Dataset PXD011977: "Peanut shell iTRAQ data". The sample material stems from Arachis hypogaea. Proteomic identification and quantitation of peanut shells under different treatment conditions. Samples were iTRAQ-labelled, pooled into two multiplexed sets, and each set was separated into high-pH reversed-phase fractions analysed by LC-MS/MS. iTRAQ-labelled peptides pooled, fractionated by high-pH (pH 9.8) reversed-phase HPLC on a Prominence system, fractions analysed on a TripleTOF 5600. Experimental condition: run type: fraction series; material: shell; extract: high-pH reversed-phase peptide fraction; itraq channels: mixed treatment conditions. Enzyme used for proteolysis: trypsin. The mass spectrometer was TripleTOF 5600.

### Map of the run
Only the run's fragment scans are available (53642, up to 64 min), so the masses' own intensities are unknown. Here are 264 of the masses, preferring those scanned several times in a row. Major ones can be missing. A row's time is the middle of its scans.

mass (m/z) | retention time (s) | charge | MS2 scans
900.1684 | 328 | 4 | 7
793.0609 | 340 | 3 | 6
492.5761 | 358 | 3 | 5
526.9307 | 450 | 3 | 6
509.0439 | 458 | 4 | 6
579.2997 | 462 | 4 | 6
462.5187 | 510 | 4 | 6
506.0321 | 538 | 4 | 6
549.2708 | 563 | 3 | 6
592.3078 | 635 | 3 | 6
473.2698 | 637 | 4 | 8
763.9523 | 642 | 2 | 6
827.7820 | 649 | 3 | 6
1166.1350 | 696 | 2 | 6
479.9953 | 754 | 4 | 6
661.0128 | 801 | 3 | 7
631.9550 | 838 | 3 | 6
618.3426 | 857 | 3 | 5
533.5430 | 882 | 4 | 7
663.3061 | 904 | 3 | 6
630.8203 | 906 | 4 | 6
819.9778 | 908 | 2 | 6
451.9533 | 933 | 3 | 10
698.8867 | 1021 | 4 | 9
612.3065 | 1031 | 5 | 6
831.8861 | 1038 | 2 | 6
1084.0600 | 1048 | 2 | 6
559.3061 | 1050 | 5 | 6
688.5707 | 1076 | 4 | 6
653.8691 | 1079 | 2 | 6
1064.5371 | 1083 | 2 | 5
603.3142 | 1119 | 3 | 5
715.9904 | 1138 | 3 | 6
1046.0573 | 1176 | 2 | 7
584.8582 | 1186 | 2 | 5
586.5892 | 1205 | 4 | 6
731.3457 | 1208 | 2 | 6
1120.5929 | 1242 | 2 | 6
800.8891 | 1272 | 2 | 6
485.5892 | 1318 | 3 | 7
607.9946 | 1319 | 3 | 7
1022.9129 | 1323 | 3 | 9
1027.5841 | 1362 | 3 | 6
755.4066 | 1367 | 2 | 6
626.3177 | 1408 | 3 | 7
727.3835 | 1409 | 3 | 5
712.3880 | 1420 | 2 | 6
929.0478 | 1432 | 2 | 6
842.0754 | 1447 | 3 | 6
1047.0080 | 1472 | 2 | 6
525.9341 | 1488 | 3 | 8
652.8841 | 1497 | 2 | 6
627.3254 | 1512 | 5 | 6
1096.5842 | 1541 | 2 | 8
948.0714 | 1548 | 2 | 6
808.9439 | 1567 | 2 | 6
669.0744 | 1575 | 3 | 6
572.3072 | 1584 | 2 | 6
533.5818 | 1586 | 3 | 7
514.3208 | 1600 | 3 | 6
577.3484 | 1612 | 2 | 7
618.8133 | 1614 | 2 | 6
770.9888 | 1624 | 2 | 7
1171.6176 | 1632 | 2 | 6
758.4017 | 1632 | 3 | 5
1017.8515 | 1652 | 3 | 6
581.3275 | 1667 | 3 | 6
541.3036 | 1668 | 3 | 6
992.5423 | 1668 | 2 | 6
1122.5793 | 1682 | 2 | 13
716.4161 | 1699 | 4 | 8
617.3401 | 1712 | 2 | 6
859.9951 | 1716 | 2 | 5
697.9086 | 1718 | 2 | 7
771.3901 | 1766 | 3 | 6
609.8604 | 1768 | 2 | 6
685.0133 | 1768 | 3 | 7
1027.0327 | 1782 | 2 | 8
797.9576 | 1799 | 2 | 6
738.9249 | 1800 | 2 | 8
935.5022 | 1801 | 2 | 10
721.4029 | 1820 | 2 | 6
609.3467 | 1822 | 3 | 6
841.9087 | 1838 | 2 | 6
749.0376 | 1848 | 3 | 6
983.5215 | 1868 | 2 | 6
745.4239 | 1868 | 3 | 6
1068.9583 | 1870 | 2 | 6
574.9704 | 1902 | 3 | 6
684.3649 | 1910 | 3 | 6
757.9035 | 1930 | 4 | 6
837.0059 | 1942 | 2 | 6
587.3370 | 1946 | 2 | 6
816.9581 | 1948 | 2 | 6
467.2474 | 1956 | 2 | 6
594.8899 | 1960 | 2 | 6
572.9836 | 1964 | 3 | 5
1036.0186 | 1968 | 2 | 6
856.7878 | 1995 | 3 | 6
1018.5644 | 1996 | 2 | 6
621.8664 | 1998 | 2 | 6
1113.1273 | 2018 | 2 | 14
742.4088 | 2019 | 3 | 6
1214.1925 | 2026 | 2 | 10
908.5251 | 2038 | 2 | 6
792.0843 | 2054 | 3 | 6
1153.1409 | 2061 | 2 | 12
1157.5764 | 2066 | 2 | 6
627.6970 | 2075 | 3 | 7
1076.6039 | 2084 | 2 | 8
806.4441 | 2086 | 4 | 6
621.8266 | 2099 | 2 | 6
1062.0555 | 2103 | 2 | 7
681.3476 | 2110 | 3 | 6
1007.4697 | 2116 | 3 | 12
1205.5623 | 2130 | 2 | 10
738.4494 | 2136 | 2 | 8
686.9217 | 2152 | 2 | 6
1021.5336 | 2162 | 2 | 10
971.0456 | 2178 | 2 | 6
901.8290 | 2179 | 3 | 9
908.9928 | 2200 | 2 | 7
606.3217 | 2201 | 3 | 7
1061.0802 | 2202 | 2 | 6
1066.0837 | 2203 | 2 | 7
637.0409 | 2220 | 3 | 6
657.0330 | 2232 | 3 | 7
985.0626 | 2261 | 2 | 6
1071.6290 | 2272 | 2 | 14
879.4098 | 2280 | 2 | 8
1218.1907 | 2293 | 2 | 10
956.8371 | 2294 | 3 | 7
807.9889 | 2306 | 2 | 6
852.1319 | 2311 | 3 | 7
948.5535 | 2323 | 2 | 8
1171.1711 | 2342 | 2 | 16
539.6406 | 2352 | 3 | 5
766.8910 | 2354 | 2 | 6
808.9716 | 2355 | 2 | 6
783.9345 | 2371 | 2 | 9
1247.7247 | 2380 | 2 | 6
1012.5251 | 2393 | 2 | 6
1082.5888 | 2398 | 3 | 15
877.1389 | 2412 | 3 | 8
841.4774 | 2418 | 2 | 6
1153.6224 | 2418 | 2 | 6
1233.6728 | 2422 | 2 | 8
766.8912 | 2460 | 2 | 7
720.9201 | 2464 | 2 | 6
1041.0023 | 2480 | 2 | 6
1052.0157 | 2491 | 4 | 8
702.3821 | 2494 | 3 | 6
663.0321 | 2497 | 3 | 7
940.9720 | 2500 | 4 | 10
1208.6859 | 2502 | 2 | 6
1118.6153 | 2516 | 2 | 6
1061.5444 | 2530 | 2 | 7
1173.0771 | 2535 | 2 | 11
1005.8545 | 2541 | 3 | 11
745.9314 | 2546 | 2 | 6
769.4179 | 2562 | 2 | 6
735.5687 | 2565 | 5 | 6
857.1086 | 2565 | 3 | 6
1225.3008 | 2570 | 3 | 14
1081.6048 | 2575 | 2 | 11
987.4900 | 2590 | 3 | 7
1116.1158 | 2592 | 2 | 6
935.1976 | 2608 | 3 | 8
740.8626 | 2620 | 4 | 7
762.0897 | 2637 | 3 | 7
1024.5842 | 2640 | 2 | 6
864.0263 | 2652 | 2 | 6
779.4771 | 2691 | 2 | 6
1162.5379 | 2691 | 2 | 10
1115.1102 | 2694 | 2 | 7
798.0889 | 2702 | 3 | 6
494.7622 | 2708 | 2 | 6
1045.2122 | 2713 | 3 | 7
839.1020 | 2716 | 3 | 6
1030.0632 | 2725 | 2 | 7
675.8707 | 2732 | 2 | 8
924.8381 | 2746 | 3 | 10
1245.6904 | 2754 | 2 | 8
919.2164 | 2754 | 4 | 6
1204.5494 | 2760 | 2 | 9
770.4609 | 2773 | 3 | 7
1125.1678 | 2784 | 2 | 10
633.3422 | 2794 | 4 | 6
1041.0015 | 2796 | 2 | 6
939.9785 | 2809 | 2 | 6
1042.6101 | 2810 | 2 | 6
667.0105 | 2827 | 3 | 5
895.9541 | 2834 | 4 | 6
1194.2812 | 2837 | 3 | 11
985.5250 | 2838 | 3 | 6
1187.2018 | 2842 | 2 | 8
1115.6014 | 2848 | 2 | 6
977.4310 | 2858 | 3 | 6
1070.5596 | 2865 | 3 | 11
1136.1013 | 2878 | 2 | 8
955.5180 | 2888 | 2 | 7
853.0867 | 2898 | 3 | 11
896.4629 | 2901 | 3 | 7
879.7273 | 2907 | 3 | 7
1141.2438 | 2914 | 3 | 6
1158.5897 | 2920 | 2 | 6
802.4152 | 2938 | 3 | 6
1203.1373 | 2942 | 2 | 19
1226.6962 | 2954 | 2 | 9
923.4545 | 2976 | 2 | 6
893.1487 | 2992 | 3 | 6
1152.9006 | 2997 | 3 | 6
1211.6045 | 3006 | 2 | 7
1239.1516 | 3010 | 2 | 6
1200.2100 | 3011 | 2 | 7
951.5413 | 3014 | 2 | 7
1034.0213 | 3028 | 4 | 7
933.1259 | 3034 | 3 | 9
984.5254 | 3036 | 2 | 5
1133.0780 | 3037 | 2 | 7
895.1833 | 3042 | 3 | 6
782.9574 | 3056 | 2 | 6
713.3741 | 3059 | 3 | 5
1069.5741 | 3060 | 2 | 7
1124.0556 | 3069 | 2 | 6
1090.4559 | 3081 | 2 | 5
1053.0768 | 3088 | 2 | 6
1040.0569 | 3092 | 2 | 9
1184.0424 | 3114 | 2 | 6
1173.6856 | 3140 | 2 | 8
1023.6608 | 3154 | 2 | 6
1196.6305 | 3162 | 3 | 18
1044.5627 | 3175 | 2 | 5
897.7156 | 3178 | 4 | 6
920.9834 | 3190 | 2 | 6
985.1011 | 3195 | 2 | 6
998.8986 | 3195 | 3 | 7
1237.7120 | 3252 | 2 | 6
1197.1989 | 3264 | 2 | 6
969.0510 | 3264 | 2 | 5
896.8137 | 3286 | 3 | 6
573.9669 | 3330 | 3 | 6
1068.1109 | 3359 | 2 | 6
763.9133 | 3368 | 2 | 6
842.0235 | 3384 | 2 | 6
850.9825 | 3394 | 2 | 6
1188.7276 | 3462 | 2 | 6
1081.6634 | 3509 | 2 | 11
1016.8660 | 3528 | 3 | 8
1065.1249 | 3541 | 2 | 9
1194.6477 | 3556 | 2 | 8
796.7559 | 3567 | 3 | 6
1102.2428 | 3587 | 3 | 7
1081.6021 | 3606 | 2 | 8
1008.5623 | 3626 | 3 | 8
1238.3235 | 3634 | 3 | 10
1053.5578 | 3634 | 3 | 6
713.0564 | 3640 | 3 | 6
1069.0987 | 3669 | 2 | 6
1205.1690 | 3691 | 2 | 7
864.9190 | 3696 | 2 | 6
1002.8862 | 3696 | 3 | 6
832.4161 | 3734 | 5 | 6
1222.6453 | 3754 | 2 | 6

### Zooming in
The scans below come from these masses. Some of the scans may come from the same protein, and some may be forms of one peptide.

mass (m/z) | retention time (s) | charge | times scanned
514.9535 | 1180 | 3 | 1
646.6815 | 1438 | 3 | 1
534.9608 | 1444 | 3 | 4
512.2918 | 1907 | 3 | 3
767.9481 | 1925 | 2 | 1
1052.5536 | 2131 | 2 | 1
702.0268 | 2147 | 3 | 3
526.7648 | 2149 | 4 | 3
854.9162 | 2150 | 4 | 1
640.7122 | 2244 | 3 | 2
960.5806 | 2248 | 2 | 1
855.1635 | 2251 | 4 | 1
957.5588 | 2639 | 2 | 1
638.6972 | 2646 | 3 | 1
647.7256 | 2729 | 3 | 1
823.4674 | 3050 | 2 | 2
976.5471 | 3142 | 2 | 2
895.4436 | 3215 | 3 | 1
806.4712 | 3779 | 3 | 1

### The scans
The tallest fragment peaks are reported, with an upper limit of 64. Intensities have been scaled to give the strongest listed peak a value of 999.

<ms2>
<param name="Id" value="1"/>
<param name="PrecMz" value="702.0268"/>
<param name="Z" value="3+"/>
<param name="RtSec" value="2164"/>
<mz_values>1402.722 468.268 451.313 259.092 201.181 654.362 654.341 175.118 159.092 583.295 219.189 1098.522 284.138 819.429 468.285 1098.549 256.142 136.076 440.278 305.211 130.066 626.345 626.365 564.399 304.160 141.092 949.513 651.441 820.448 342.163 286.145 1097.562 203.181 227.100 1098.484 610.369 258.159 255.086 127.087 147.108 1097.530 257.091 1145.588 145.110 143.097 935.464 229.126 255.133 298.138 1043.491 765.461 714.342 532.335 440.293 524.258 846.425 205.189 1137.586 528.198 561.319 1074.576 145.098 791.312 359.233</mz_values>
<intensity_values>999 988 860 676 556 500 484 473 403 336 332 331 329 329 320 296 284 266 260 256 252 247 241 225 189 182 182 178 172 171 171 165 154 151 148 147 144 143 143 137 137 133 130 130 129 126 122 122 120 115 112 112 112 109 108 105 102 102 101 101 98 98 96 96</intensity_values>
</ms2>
Explained peaks: 468.27 (b1), 451.31 (y1), 654.36 (b2), 159.09 (imm W), 136.08 (imm Y), 440.28 (a1), 305.21 (tag ion), 626.37 (a2), 564.40 (y2), 651.44 (y3), 765.46 (y4)
Possible sequences:
- (+304.21)-YWPWEDGTNSLK(+304.21), fairly confident
Source protein: Xylose isomerase (Ahy_B03g064806, A0A445A0D9)

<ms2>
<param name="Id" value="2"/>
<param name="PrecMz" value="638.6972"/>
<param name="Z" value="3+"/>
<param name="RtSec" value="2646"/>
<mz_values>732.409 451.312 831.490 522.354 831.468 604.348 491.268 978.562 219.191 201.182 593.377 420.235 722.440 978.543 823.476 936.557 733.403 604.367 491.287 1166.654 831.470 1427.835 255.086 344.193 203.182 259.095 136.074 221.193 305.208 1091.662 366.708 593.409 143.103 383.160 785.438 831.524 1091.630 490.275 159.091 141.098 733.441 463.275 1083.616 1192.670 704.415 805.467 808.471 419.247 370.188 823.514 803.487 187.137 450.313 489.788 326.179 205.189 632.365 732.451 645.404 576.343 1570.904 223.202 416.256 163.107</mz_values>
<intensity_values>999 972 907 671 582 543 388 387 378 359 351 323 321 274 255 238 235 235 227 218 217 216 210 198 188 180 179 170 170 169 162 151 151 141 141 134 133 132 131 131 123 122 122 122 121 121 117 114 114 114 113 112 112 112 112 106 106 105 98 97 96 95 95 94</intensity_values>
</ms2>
Explained peaks: 732.41 (b4), 451.31 (y1), 831.49 (b5), 522.35 (y2), 491.27 (b2), 978.56 (b6), 593.38 (y3), 420.24 (b1), 722.44 (y4), 823.48 (y5), 936.56 (y6), 604.37 (b3), 305.21 (tag ion), 1091.63 (b7), 463.28 (a2), 1083.62 (y7), 1192.67 (b8), 704.42 (y4-H2O), 805.47 (y5-H2O), 803.49 (a5)
Possible sequences:
- (+304.21)-DAIQVFLTEAAK(+304.21), confident
Source protein: VHS domain-containing protein (DS421_19g639300, A0A6B9V3C6)

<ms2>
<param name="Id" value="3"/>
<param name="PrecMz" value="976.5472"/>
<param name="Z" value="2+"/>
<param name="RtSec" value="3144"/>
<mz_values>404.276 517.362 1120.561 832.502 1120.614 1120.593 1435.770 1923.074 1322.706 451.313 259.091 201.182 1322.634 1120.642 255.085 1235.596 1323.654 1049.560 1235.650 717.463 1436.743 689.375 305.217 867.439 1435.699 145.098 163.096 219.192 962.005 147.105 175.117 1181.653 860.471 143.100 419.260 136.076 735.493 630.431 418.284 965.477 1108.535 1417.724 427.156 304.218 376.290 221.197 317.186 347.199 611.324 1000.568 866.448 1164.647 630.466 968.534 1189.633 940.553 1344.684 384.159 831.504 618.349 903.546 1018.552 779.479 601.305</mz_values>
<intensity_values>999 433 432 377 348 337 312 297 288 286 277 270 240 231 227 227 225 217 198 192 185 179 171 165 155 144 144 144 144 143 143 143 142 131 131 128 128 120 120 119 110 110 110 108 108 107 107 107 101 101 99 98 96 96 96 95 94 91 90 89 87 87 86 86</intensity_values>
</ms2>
Explained peaks: 404.28 (b1), 517.36 (b2), 832.50 (b5), 1120.59 (y12), 1322.63 (y14), 1235.60 (y13), 1049.56 (y11), 689.38 (y7), 175.12 (y1), 1417.72 (y15-H2O), 376.29 (a1), 618.35 (y6), 903.55 (b6), 601.31 (y6-NH3)
Possible sequences:
- (+304.21)-VILSN(+0.98)AAAAFAGMVVGR, confident
Source protein: Uncharacterized protein (Ahy_A01g004804, A0A445EXA4)

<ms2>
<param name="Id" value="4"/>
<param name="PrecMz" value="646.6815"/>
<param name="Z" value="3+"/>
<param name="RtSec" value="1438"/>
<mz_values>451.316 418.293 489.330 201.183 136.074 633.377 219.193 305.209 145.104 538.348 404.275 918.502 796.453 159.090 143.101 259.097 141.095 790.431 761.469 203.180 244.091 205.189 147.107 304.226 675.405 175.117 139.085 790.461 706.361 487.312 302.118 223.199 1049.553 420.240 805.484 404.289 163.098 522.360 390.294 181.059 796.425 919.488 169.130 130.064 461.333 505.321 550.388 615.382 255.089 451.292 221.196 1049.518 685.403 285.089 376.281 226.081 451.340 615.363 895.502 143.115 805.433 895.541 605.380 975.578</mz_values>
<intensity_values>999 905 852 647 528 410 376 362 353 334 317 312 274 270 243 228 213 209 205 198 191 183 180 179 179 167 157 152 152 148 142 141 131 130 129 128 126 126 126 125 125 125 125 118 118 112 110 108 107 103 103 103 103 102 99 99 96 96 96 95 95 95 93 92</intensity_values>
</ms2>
Explained peaks: 451.32 (y1), 418.29 (b1), 489.33 (b2), 305.21 (tag ion), 918.50 (b5), 159.09 (imm W), 790.43 (b4), 761.47 (y4), 675.41 (b3), 1049.55 (b6), 390.29 (a1), 461.33 (a2), 550.39 (y2)
Possible sequences:
- (+304.21)-LAWDQMQNPVK(+304.21), confident
Source protein: Uncharacterized protein (Ahy_B02g057358, A0A445ABV9)

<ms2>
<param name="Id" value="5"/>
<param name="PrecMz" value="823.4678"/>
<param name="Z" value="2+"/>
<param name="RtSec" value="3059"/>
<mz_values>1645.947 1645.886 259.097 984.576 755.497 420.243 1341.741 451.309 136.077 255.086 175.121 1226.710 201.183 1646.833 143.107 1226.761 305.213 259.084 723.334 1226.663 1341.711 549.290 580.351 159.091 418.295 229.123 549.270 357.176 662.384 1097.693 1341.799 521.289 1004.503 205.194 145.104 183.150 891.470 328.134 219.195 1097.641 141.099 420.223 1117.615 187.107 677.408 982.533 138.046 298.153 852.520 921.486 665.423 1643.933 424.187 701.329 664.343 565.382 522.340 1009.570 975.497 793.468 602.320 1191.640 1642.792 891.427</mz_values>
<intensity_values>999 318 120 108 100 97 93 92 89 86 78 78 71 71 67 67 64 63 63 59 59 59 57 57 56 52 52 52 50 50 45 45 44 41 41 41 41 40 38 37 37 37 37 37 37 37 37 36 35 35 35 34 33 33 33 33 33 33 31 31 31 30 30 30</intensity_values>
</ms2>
Explained peaks: 1645.95 (p), 984.58 (y9), 420.24 (b1), 175.12 (y1), 1226.71 (y11), 305.21 (tag ion), 1341.71 (b10-NH3), 549.29 (b2), 521.29 (a2), 1004.50 (b7), 1117.62 (b8), 852.52 (y7-H2O), 891.43 (b6)
Possible sequences:
- (+304.21)-DEIGGDLLQLIR, fairly confident
Source protein: Ornithine cyclodeaminase (Ahy_B09g095242, A0A444XDC2)

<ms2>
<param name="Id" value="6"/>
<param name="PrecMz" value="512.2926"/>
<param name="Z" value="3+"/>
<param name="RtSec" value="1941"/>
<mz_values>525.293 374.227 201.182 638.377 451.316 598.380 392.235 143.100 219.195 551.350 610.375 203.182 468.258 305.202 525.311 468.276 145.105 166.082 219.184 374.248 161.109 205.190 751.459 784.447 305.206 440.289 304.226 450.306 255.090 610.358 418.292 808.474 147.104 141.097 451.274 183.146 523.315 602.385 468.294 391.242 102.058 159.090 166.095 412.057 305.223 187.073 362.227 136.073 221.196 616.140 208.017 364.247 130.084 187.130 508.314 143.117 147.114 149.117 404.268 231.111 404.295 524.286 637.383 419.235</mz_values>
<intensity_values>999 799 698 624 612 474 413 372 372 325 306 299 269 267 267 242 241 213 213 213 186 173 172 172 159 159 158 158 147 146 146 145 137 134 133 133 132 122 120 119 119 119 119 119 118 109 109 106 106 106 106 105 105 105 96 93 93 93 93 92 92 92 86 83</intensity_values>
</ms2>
Explained peaks: 525.29 (b2), 638.38 (b3), 451.32 (y1), 598.38 (y2), 610.38 (a3), 525.31 (y7-H2O^2+), 468.28 (b1), 751.46 (b4), 784.45 (y4), 808.47 (b5), 136.07 (imm Y)
Possible sequences:
- (+304.21)-YGLIGEFK(+304.21), confident
Source protein: Xylose isomerase (Ahy_B03g064806, A0A445A0D9)

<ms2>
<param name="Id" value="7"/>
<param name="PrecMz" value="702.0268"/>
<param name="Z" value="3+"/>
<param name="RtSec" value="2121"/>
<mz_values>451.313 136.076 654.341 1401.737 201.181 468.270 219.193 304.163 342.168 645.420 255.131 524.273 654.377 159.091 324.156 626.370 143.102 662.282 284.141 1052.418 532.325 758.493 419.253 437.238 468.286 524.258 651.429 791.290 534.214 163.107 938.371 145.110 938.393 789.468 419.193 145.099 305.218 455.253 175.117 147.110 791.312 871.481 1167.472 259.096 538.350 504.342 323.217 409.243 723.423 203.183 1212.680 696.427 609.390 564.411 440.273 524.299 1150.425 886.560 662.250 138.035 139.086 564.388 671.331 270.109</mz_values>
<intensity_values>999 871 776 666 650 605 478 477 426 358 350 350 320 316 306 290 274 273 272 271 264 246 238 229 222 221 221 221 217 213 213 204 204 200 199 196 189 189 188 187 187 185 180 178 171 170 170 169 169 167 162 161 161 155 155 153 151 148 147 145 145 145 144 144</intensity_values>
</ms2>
Same precursor as scan 1. Shared peaks include scan 1's b1, y1, y2 and y3.
Explained peaks: 451.31 (y1), 136.08 (imm Y), 468.27 (b1), 159.09 (imm W), 626.37 (a2), 651.43 (y3), 723.42 (a3), 564.41 (y2), 440.27 (a1)
Possible sequences:
- (+304.21)-YWPWEDGTNSLK(+304.21), fairly confident
Source protein: Xylose isomerase (Ahy_B03g064806, A0A445A0D9)

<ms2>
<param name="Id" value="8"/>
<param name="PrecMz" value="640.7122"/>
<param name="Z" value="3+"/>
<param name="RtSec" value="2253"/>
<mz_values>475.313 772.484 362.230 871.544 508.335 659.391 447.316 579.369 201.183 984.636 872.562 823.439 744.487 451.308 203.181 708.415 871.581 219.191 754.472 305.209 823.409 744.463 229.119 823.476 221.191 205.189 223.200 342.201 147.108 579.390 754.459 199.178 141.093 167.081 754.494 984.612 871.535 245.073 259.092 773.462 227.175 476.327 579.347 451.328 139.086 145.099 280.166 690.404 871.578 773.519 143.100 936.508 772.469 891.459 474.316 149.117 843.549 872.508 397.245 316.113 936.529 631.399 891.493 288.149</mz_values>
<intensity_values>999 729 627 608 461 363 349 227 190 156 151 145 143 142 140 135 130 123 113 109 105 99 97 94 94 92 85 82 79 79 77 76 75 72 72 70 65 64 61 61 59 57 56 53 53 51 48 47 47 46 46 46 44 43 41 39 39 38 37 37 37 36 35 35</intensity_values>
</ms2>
Explained peaks: 475.31 (b2), 772.48 (b5), 362.23 (b1), 871.54 (b6), 508.34 (y2), 659.39 (b4), 447.32 (a2), 579.37 (y3), 984.64 (b7), 823.44 (y5), 744.49 (a5), 451.31 (y1), 708.42 (y4), 754.47 (b5-H2O), 305.21 (tag ion), 342.20 (internal LLD), 199.18 (internal LL-CO), 245.07 (internal DE), 227.18 (internal LL), 690.40 (y4-H2O), 843.55 (a6), 316.11 (internal DEA), 936.53 (y6), 631.40 (a4)
Possible sequences:
- (+304.21)-GIPSLVLLDEAGK(+304.21), confident
Source protein: protein-disulfide reductase (Ahy_B03g062769, A0A444ZVS4)

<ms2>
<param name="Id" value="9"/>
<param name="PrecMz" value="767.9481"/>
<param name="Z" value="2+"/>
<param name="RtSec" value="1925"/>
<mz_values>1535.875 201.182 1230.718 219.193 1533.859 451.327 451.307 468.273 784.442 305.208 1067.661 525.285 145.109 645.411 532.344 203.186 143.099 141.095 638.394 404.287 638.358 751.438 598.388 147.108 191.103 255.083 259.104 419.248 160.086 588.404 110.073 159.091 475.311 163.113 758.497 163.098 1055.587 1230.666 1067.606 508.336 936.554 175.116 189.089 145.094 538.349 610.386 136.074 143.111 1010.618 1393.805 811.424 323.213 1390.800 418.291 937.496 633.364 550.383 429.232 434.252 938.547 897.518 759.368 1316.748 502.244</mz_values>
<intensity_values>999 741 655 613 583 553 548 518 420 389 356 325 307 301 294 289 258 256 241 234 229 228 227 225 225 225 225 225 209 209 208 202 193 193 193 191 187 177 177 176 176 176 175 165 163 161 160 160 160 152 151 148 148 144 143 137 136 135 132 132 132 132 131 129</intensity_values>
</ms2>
Same neutral mass as scan 6, in a different charge state and at about the same time. The peaks in common include scan 6's b1, y1, y2 and y4.
Explained peaks: 451.33 (y1), 468.27 (b1), 784.44 (y4), 1067.66 (y7), 638.39 (b3), 598.39 (y2), 610.39 (a3), 136.07 (imm Y), 1010.62 (y6), 897.52 (y5)
Possible sequences:
- (+304.21)-YGLIGEFK(+304.21), confident
Source protein: Xylose isomerase (Ahy_B03g064806, A0A445A0D9)

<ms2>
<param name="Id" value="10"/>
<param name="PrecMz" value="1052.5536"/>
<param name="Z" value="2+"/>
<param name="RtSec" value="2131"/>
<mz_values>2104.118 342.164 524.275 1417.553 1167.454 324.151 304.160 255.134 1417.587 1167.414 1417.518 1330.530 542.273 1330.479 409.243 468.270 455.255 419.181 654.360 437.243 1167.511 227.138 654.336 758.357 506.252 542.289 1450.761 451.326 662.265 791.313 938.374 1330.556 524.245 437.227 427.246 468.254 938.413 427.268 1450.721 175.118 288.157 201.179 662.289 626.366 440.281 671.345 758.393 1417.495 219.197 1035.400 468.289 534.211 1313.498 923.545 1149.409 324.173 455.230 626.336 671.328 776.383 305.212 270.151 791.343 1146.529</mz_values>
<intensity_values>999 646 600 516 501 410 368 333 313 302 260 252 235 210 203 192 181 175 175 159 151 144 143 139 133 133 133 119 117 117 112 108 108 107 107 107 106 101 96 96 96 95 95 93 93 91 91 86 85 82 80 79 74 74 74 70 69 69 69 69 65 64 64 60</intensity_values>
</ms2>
Explained peaks: 2104.12 (p), 468.27 (b1), 654.36 (b2), 1450.76 (y10), 451.33 (y1), 626.37 (a2), 440.28 (a1), 923.55 (y6)
Possible sequences:
- (+304.21)-YWPWEDGTNSLK(+304.21), fairly confident
Source protein: Xylose isomerase (Ahy_B03g064806, A0A445A0D9)

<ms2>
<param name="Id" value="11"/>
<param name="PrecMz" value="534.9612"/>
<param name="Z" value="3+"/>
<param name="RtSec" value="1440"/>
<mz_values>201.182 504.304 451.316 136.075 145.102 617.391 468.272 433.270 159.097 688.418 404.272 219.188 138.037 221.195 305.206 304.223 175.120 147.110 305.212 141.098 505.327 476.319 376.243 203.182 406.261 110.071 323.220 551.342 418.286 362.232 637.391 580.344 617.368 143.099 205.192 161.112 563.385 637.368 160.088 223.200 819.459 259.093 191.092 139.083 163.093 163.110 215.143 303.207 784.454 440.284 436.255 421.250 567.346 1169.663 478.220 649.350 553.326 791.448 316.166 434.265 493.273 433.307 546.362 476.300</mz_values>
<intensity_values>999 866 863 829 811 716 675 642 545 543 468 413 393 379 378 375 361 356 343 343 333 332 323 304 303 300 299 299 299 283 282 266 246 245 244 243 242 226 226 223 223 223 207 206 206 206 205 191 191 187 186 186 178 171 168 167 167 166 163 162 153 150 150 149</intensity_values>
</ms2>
Explained peaks: 504.30 (b3), 451.32 (y1), 617.39 (b4), 433.27 (b2), 688.42 (b5), 305.21 (tag ion), 476.32 (a3), 376.24 (b1), 637.39 (y3), 819.46 (b6), 784.45 (y4), 316.17 (internal IAM), 433.31 (y1-H2O)
Possible sequences:
- (+304.21)-AGAIAMFGEK(+304.21), confident
Source protein: Probable alanine--tRNA ligase, chloroplastic (Ahy_A06g030688, A0A445CX28)

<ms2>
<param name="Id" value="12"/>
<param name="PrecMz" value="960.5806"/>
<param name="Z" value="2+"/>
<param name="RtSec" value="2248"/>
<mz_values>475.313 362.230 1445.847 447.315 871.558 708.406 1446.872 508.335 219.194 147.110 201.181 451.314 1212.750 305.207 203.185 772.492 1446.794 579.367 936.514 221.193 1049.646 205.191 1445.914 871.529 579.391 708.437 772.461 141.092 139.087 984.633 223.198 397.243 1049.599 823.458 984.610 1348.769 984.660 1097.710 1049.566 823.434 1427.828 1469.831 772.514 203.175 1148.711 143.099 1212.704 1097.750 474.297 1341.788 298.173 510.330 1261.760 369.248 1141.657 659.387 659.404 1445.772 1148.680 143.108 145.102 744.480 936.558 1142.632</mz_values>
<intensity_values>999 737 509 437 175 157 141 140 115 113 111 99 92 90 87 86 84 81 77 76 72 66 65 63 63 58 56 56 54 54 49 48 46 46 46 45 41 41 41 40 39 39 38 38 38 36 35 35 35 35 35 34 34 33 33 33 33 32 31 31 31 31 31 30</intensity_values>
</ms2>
The same neutral mass as scan 8, in a different charge state and at about the same time. Recurring here: that scan's b6, b7, y1, y2, y3, y4, y5 and y6.
Explained peaks: 475.31 (b2), 362.23 (b1), 1445.85 (y11), 447.32 (a2), 871.56 (b6), 708.41 (y4), 508.34 (y2), 451.31 (y1), 1212.75 (b9), 305.21 (tag ion), 772.49 (b5), 579.37 (y3), 936.51 (y6), 984.63 (b7), 397.24 (internal PSLV), 1049.60 (y7), 823.46 (y5), 1348.77 (y10), 1097.71 (b8), 1427.83 (y11-H2O), 1469.83 (b12), 1341.79 (b10), 298.17 (internal IPS), 1261.76 (y9), 659.40 (b4), 1148.68 (y8)
Possible sequences:
- (+304.21)-GIPSLVLLDEAGK(+304.21), confident
Source protein: protein-disulfide reductase (Ahy_B03g062769, A0A444ZVS4)

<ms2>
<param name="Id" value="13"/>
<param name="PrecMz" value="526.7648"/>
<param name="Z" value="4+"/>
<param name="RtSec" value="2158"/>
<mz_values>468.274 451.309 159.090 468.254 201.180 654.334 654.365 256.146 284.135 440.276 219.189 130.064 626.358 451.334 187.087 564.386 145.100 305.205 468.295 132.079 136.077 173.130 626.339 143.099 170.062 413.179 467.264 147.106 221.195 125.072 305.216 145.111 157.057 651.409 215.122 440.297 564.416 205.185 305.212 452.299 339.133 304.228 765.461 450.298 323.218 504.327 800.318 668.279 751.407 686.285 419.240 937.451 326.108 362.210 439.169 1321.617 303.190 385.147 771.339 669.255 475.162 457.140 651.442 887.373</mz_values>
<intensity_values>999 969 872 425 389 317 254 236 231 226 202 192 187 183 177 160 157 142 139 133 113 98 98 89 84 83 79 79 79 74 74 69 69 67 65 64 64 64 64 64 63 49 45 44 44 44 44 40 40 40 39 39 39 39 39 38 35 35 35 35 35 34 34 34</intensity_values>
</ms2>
The same neutral mass as scan 1, in a different charge state and at about the same time. Shared peaks include scan 1's b1, b2, y1 and y3.
Explained peaks: 468.27 (b1), 451.31 (y1), 159.09 (imm W), 654.37 (b2), 440.28 (a1), 626.36 (a2), 136.08 (imm Y), 413.18 (internal PWE), 305.21 (tag ion), 751.41 (b3), 1321.62 (b8-H2O), 651.44 (y3)
Possible sequences:
- (+304.21)-YWPWEDGTNSLK(+304.21), fairly confident
Source protein: Xylose isomerase (Ahy_B03g064806, A0A445A0D9)

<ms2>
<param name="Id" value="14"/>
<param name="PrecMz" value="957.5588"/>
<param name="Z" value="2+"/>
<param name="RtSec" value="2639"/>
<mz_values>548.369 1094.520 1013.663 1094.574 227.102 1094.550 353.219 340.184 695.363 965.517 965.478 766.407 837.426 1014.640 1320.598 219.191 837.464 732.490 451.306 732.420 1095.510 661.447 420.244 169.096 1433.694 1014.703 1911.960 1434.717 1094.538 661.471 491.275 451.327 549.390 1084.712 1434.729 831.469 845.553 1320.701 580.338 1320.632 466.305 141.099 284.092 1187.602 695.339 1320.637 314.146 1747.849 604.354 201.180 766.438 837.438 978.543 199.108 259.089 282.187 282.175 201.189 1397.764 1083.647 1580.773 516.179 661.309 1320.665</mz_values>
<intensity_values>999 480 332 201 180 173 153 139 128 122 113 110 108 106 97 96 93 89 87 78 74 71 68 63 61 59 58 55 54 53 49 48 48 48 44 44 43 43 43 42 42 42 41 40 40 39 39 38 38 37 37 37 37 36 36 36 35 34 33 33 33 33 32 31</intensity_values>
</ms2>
The same neutral mass as scan 2, in a different charge state and at about the same time. The peaks in common include that scan's b1, b2, b3, b4 and b6.
Explained peaks: 732.42 (b4), 420.24 (b1), 491.28 (b2), 451.33 (y1), 604.35 (b3), 978.54 (b6), 1083.65 (y7)
Possible sequences:
- (+304.21)-DAIQVFLTEAAK(+304.21), fairly confident
Source protein: VHS domain-containing protein (DS421_19g639300, A0A6B9V3C6)
Likely interfering peptide: (+304.21)-GFADAAQEPELFTTAPALAIPK(+304.21) (3+, m/z 956.20): 548.37 (y2), 580.34 (b3), 695.36 (b4), 732.49 (y4), 766.41 (b5), 837.44 (b6), 1013.66 (y7), 1094.54 (b8), 1320.64 (b10)

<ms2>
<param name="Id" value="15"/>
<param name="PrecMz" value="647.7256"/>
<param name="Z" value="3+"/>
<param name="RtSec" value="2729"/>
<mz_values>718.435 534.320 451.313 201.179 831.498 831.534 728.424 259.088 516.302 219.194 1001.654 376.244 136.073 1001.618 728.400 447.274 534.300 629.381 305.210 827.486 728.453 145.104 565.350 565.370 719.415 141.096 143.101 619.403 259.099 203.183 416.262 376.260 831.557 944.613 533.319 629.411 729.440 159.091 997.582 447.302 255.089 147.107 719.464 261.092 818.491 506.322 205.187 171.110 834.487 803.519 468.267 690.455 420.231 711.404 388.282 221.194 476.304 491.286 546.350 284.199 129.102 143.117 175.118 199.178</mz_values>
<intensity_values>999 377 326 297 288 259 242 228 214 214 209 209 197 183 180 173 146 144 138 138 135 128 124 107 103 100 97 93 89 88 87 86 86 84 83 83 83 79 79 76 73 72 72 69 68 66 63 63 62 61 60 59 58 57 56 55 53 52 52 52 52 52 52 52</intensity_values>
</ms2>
Explained peaks: 718.44 (b5), 534.32 (b3), 451.31 (y1), 831.53 (b6), 728.42 (y3), 516.30 (b3-H2O), 376.24 (b1), 136.07 (imm Y), 1001.62 (b8), 629.38 (b4-H2O), 305.21 (tag ion), 827.49 (y4), 565.37 (y2), 944.61 (b7), 997.58 (y6), 506.32 (a3), 171.11 (internal LG), 803.52 (a6), 711.40 (y3-NH3), 143.12 (internal LG-CO)
Possible sequences:
- (+304.21)-AASLALLGIVYNK(+304.21), confident
Source protein: Aldehyde dehydrogenase 1 (Ahy_B05g074906, A0A444Z013)

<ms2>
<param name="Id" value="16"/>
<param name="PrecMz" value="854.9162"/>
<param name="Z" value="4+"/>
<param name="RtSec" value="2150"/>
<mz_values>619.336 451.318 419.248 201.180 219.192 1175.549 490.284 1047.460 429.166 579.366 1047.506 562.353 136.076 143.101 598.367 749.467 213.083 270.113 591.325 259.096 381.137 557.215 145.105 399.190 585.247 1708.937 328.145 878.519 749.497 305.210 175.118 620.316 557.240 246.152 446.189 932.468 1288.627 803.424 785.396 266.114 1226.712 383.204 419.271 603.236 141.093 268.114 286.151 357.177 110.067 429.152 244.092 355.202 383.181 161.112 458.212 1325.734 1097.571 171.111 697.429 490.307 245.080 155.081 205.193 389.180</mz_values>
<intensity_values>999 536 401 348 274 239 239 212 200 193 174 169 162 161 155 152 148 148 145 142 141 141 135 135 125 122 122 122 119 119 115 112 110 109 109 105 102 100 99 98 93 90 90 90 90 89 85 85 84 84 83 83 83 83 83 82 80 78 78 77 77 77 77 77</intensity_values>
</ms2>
Explained peaks: 619.34 (b3), 451.32 (y1), 419.25 (b1), 1175.55 (b8), 490.28 (b2), 579.37 (y2), 1047.51 (b7), 562.35 (y2-NH3), 136.08 (imm Y), 878.52 (y5), 749.50 (y4), 305.21 (tag ion), 932.47 (b6), 1288.63 (b9), 803.42 (b5), 785.40 (b5-H2O), 603.24 (internal PDFQD), 357.18 (internal DQI)
Possible sequences:
- (+304.21)-NAEPSEDQIAYEGPDFQDLDEGLQK(+304.21), confident
Source protein: a variant or close relative of Mitochondrial glycoprotein (Ahy_B07g087860, A0A444YD64)

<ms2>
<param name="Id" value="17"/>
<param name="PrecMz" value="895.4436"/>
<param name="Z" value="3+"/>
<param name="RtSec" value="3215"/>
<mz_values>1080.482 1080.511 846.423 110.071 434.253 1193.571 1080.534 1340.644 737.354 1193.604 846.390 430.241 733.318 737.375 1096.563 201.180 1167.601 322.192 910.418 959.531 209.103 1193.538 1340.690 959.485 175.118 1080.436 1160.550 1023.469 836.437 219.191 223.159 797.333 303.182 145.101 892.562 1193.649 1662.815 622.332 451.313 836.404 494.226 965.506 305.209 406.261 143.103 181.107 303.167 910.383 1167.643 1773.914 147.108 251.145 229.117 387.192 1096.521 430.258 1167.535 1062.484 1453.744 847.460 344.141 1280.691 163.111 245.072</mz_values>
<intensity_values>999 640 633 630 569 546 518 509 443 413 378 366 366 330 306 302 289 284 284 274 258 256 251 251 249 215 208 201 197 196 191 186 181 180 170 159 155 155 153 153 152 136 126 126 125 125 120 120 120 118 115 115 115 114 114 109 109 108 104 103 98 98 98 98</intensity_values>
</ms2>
Explained peaks: 1080.51 (b7), 110.07 (imm H), 434.25 (b1), 1193.57 (b8), 1340.64 (b9), 737.35 (b4), 430.24 (y4-CH4SO), 737.38 (y13-H2O^2+), 910.42 (y8), 175.12 (y1), 1160.55 (y10), 1023.47 (y18-NH3^2+), 836.44 (b5), 797.33 (y7), 622.33 (b3), 305.21 (tag ion), 406.26 (a1), 1062.48 (b7-H2O), 1453.74 (b10)
Possible sequences:
- (+304.21)-ESTDVEDLFIAHIIGMDTM(+15.99)AR, tentative
- (+304.21)-ESTDVEDLFIAHIIGM(+15.99)DTMAR, tentative
Source protein: Xylose isomerase (Ahy_B03g064806, A0A445A0D9)

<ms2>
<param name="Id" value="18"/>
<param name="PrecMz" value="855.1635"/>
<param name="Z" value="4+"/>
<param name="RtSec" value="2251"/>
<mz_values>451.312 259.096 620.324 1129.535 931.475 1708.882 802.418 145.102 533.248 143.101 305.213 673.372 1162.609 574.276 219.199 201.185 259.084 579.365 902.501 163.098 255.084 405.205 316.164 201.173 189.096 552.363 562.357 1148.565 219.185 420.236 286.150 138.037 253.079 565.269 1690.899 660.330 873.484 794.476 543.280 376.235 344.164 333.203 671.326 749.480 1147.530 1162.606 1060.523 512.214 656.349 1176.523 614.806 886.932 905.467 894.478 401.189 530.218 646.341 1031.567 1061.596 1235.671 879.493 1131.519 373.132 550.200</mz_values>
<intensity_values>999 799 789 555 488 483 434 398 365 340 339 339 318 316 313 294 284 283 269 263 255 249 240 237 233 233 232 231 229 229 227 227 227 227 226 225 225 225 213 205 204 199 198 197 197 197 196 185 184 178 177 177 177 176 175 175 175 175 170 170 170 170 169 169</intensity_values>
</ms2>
Against scan 16, the neutral mass is about 0.99 Da heavier. Shared peaks include that scan's y1, y2 and y4. Moved by the same mass: that scan's b1 to 420.24, b3 to 620.32, b8 to 1176.52.
Explained peaks: 451.31 (y1), 620.32 (b3), 1708.88 (y12), 305.21 (tag ion), 579.37 (y2), 562.36 (y2-NH3), 420.24 (b1), 749.48 (y4), 1176.52 (b8)
Possible sequences:
- (+304.21)-N(+0.98)AEPSEDQIAYEGPDFQDLDEGLQK(+304.21), leaning
Source protein: a variant or close relative of Mitochondrial glycoprotein (Ahy_B07g087860, A0A444YD64), if the peptide is right

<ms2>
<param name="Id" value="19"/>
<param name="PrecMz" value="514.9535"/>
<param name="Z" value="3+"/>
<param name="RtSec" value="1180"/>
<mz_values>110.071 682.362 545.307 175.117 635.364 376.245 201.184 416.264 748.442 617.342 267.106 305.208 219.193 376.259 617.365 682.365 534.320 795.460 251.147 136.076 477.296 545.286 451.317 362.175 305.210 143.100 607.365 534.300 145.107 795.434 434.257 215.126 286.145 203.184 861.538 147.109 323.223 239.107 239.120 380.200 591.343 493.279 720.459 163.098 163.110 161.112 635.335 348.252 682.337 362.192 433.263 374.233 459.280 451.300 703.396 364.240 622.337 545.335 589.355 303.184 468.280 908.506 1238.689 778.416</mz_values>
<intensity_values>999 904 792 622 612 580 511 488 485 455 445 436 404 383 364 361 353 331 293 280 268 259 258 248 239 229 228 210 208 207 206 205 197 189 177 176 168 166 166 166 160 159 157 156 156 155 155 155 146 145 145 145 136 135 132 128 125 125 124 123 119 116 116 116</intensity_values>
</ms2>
Explained peaks: 110.07 (imm H), 682.36 (y5), 545.31 (y4), 175.12 (y1), 635.36 (b4), 376.25 (b1), 416.26 (y3), 748.44 (b5), 267.11 (internal HE), 617.37 (b4-H2O), 534.32 (b3), 795.46 (y6), 251.15 (internal LH), 477.30 (b2), 305.21 (tag ion), 861.54 (b6), 493.28 (internal LLHE), 720.46 (a5), 348.25 (a1), 459.28 (b2-H2O), 778.42 (y6-NH3)
Possible sequences:
- (+304.21)-ATGTLLHELQR, confident
Source protein: Uncharacterized protein (Ahy_A01g004804, A0A445EXA4)

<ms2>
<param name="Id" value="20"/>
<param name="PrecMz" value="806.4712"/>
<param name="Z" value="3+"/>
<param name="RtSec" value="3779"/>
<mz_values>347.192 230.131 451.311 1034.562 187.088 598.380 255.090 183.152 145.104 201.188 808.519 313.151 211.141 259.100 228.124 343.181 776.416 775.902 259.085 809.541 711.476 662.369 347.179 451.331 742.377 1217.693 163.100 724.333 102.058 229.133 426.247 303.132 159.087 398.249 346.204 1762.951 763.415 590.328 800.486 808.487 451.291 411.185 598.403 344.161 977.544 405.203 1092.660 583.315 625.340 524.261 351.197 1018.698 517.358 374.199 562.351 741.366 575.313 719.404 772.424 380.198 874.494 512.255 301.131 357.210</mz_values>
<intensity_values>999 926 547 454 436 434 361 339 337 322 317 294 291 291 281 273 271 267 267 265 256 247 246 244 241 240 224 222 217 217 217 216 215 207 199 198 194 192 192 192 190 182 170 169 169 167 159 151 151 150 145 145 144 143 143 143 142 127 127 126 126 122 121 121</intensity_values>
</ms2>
Explained peaks: no assignments
Possible sequences: none found

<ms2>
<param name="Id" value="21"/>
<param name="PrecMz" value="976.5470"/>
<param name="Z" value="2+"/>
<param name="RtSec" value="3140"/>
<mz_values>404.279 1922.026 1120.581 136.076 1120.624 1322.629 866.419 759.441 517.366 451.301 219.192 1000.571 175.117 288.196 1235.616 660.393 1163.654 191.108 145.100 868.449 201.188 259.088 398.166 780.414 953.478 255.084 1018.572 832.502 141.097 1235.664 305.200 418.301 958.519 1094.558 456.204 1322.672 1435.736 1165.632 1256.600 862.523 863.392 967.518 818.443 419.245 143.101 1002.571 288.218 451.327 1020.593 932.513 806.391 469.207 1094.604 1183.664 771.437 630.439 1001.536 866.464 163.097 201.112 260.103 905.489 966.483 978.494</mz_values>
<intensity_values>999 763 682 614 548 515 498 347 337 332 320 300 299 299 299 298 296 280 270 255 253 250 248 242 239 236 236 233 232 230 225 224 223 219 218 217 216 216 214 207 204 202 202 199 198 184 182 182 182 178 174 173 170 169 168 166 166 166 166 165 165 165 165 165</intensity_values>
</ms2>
The same precursor as scan 3 and at about the same time. The peaks in common include scan 3's b1, b2, b5, y1, y12 and y13.
Explained peaks: 404.28 (b1), 1120.58 (y12), 517.37 (b2), 175.12 (y1), 1235.62 (y13), 832.50 (b5), 1322.67 (y14), 1435.74 (y15), 630.44 (b3)
Possible sequences:
- (+304.21)-VILSN(+0.98)AAAAFAGMVVGR, leaning
Source protein: Uncharacterized protein (Ahy_A01g004804, A0A445EXA4), if the peptide is right

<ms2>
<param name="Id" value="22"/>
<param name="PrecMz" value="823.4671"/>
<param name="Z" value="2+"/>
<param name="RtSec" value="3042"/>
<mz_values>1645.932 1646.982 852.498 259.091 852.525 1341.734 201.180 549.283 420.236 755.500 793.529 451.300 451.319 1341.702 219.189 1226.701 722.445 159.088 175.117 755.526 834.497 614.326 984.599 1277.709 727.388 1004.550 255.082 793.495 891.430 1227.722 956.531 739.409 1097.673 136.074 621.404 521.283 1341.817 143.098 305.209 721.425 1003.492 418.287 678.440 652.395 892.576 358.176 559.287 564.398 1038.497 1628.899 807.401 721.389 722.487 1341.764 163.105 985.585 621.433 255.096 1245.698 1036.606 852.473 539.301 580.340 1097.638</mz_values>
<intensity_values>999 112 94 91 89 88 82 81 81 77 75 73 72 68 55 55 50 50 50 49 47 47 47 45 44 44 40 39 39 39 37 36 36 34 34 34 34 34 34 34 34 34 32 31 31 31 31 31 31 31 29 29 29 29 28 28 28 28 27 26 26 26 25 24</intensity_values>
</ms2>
Same precursor as scan 5 and at about the same time. Recurring here: scan 5's b1, b2, b6, y1, y9 and y11.
Explained peaks: 1645.93 (p), 852.53 (y7-H2O), 1341.73 (b10-NH3), 549.28 (b2), 420.24 (b1), 1226.70 (y11), 175.12 (y1), 755.53 (y6), 984.60 (y9), 891.43 (b6), 1097.67 (y10), 521.28 (a2), 305.21 (tag ion)
Possible sequences:
- (+304.21)-DEIGGDLLQLIR, fairly confident
Source protein: Ornithine cyclodeaminase (Ahy_B09g095242, A0A444XDC2)

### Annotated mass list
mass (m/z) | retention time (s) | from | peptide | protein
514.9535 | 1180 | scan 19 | (+304.21)-ATGTLLHELQR | Uncharacterized protein (A0A445EXA4)
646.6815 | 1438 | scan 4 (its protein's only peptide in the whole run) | (+304.21)-LAWDQMQNPVK(+304.21) | Uncharacterized protein (A0A445ABV9) (rests on one peptide)
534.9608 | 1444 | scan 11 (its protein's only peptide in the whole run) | (+304.21)-AGAIAMFGEK(+304.21) | Probable alanine--tRNA ligase, chloroplastic (A0A445CX28) (rests on one peptide)
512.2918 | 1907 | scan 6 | (+304.21)-YGLIGEFK(+304.21) | Xylose isomerase (A0A445A0D9)
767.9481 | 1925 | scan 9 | (+304.21)-YGLIGEFK(+304.21) | Xylose isomerase (A0A445A0D9)
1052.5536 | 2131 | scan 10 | (+304.21)-YWPWEDGTNSLK(+304.21) | Xylose isomerase (A0A445A0D9)
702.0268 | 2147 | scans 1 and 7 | (+304.21)-YWPWEDGTNSLK(+304.21) | Xylose isomerase (A0A445A0D9)
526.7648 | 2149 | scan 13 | (+304.21)-YWPWEDGTNSLK(+304.21) | Xylose isomerase (A0A445A0D9)
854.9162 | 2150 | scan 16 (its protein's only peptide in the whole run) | (+304.21)-NAEPSEDQIAYEGPDFQDLDEGLQK(+304.21) | a variant or close relative of Mitochondrial glycoprotein (A0A444YD64) (rests on one peptide)
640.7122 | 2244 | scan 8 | (+304.21)-GIPSLVLLDEAGK(+304.21) | protein-disulfide reductase (A0A444ZVS4)
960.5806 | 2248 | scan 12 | (+304.21)-GIPSLVLLDEAGK(+304.21) | protein-disulfide reductase (A0A444ZVS4)
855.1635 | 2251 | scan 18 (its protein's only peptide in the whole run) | (+304.21)-N(+0.98)AEPSEDQIAYEGPDFQDLDEGLQK(+304.21) (uncertain) | a variant or close relative of Mitochondrial glycoprotein (A0A444YD64), if the peptide is right (rests on one peptide)
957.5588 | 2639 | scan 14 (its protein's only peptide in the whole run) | (+304.21)-DAIQVFLTEAAK(+304.21) | VHS domain-containing protein (A0A6B9V3C6) (rests on one peptide)
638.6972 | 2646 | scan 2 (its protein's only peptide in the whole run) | (+304.21)-DAIQVFLTEAAK(+304.21) | VHS domain-containing protein (A0A6B9V3C6) (rests on one peptide)
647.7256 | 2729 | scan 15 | (+304.21)-AASLALLGIVYNK(+304.21) | Aldehyde dehydrogenase 1 (A0A444Z013)
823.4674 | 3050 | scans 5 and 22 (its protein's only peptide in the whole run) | (+304.21)-DEIGGDLLQLIR | Ornithine cyclodeaminase (A0A444XDC2) (rests on one peptide)
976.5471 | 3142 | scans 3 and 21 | (+304.21)-VILSN(+0.98)AAAAFAGMVVGR | Uncharacterized protein (A0A445EXA4)
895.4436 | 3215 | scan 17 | (+304.21)-ESTDVEDLFIAHIIGMDTM(+15.99)AR (site uncertain) | Xylose isomerase (A0A445A0D9)
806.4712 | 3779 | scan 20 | not assigned | -

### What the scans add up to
- Scans 1, 6, 7, 9, 10, 13 and 17: 3 peptides of Xylose isomerase (Ahy_B03g064806, A0A445A0D9). These scans cover residues 106-117, 322-329 and 410-430 of its 501 residues.
- Scans 3 and 19: 2 peptides of Uncharacterized protein (Ahy_A01g004804, A0A445EXA4). These scans cover residues 271-287 and 475-485 of its 873 residues. Scan 21 may belong here too.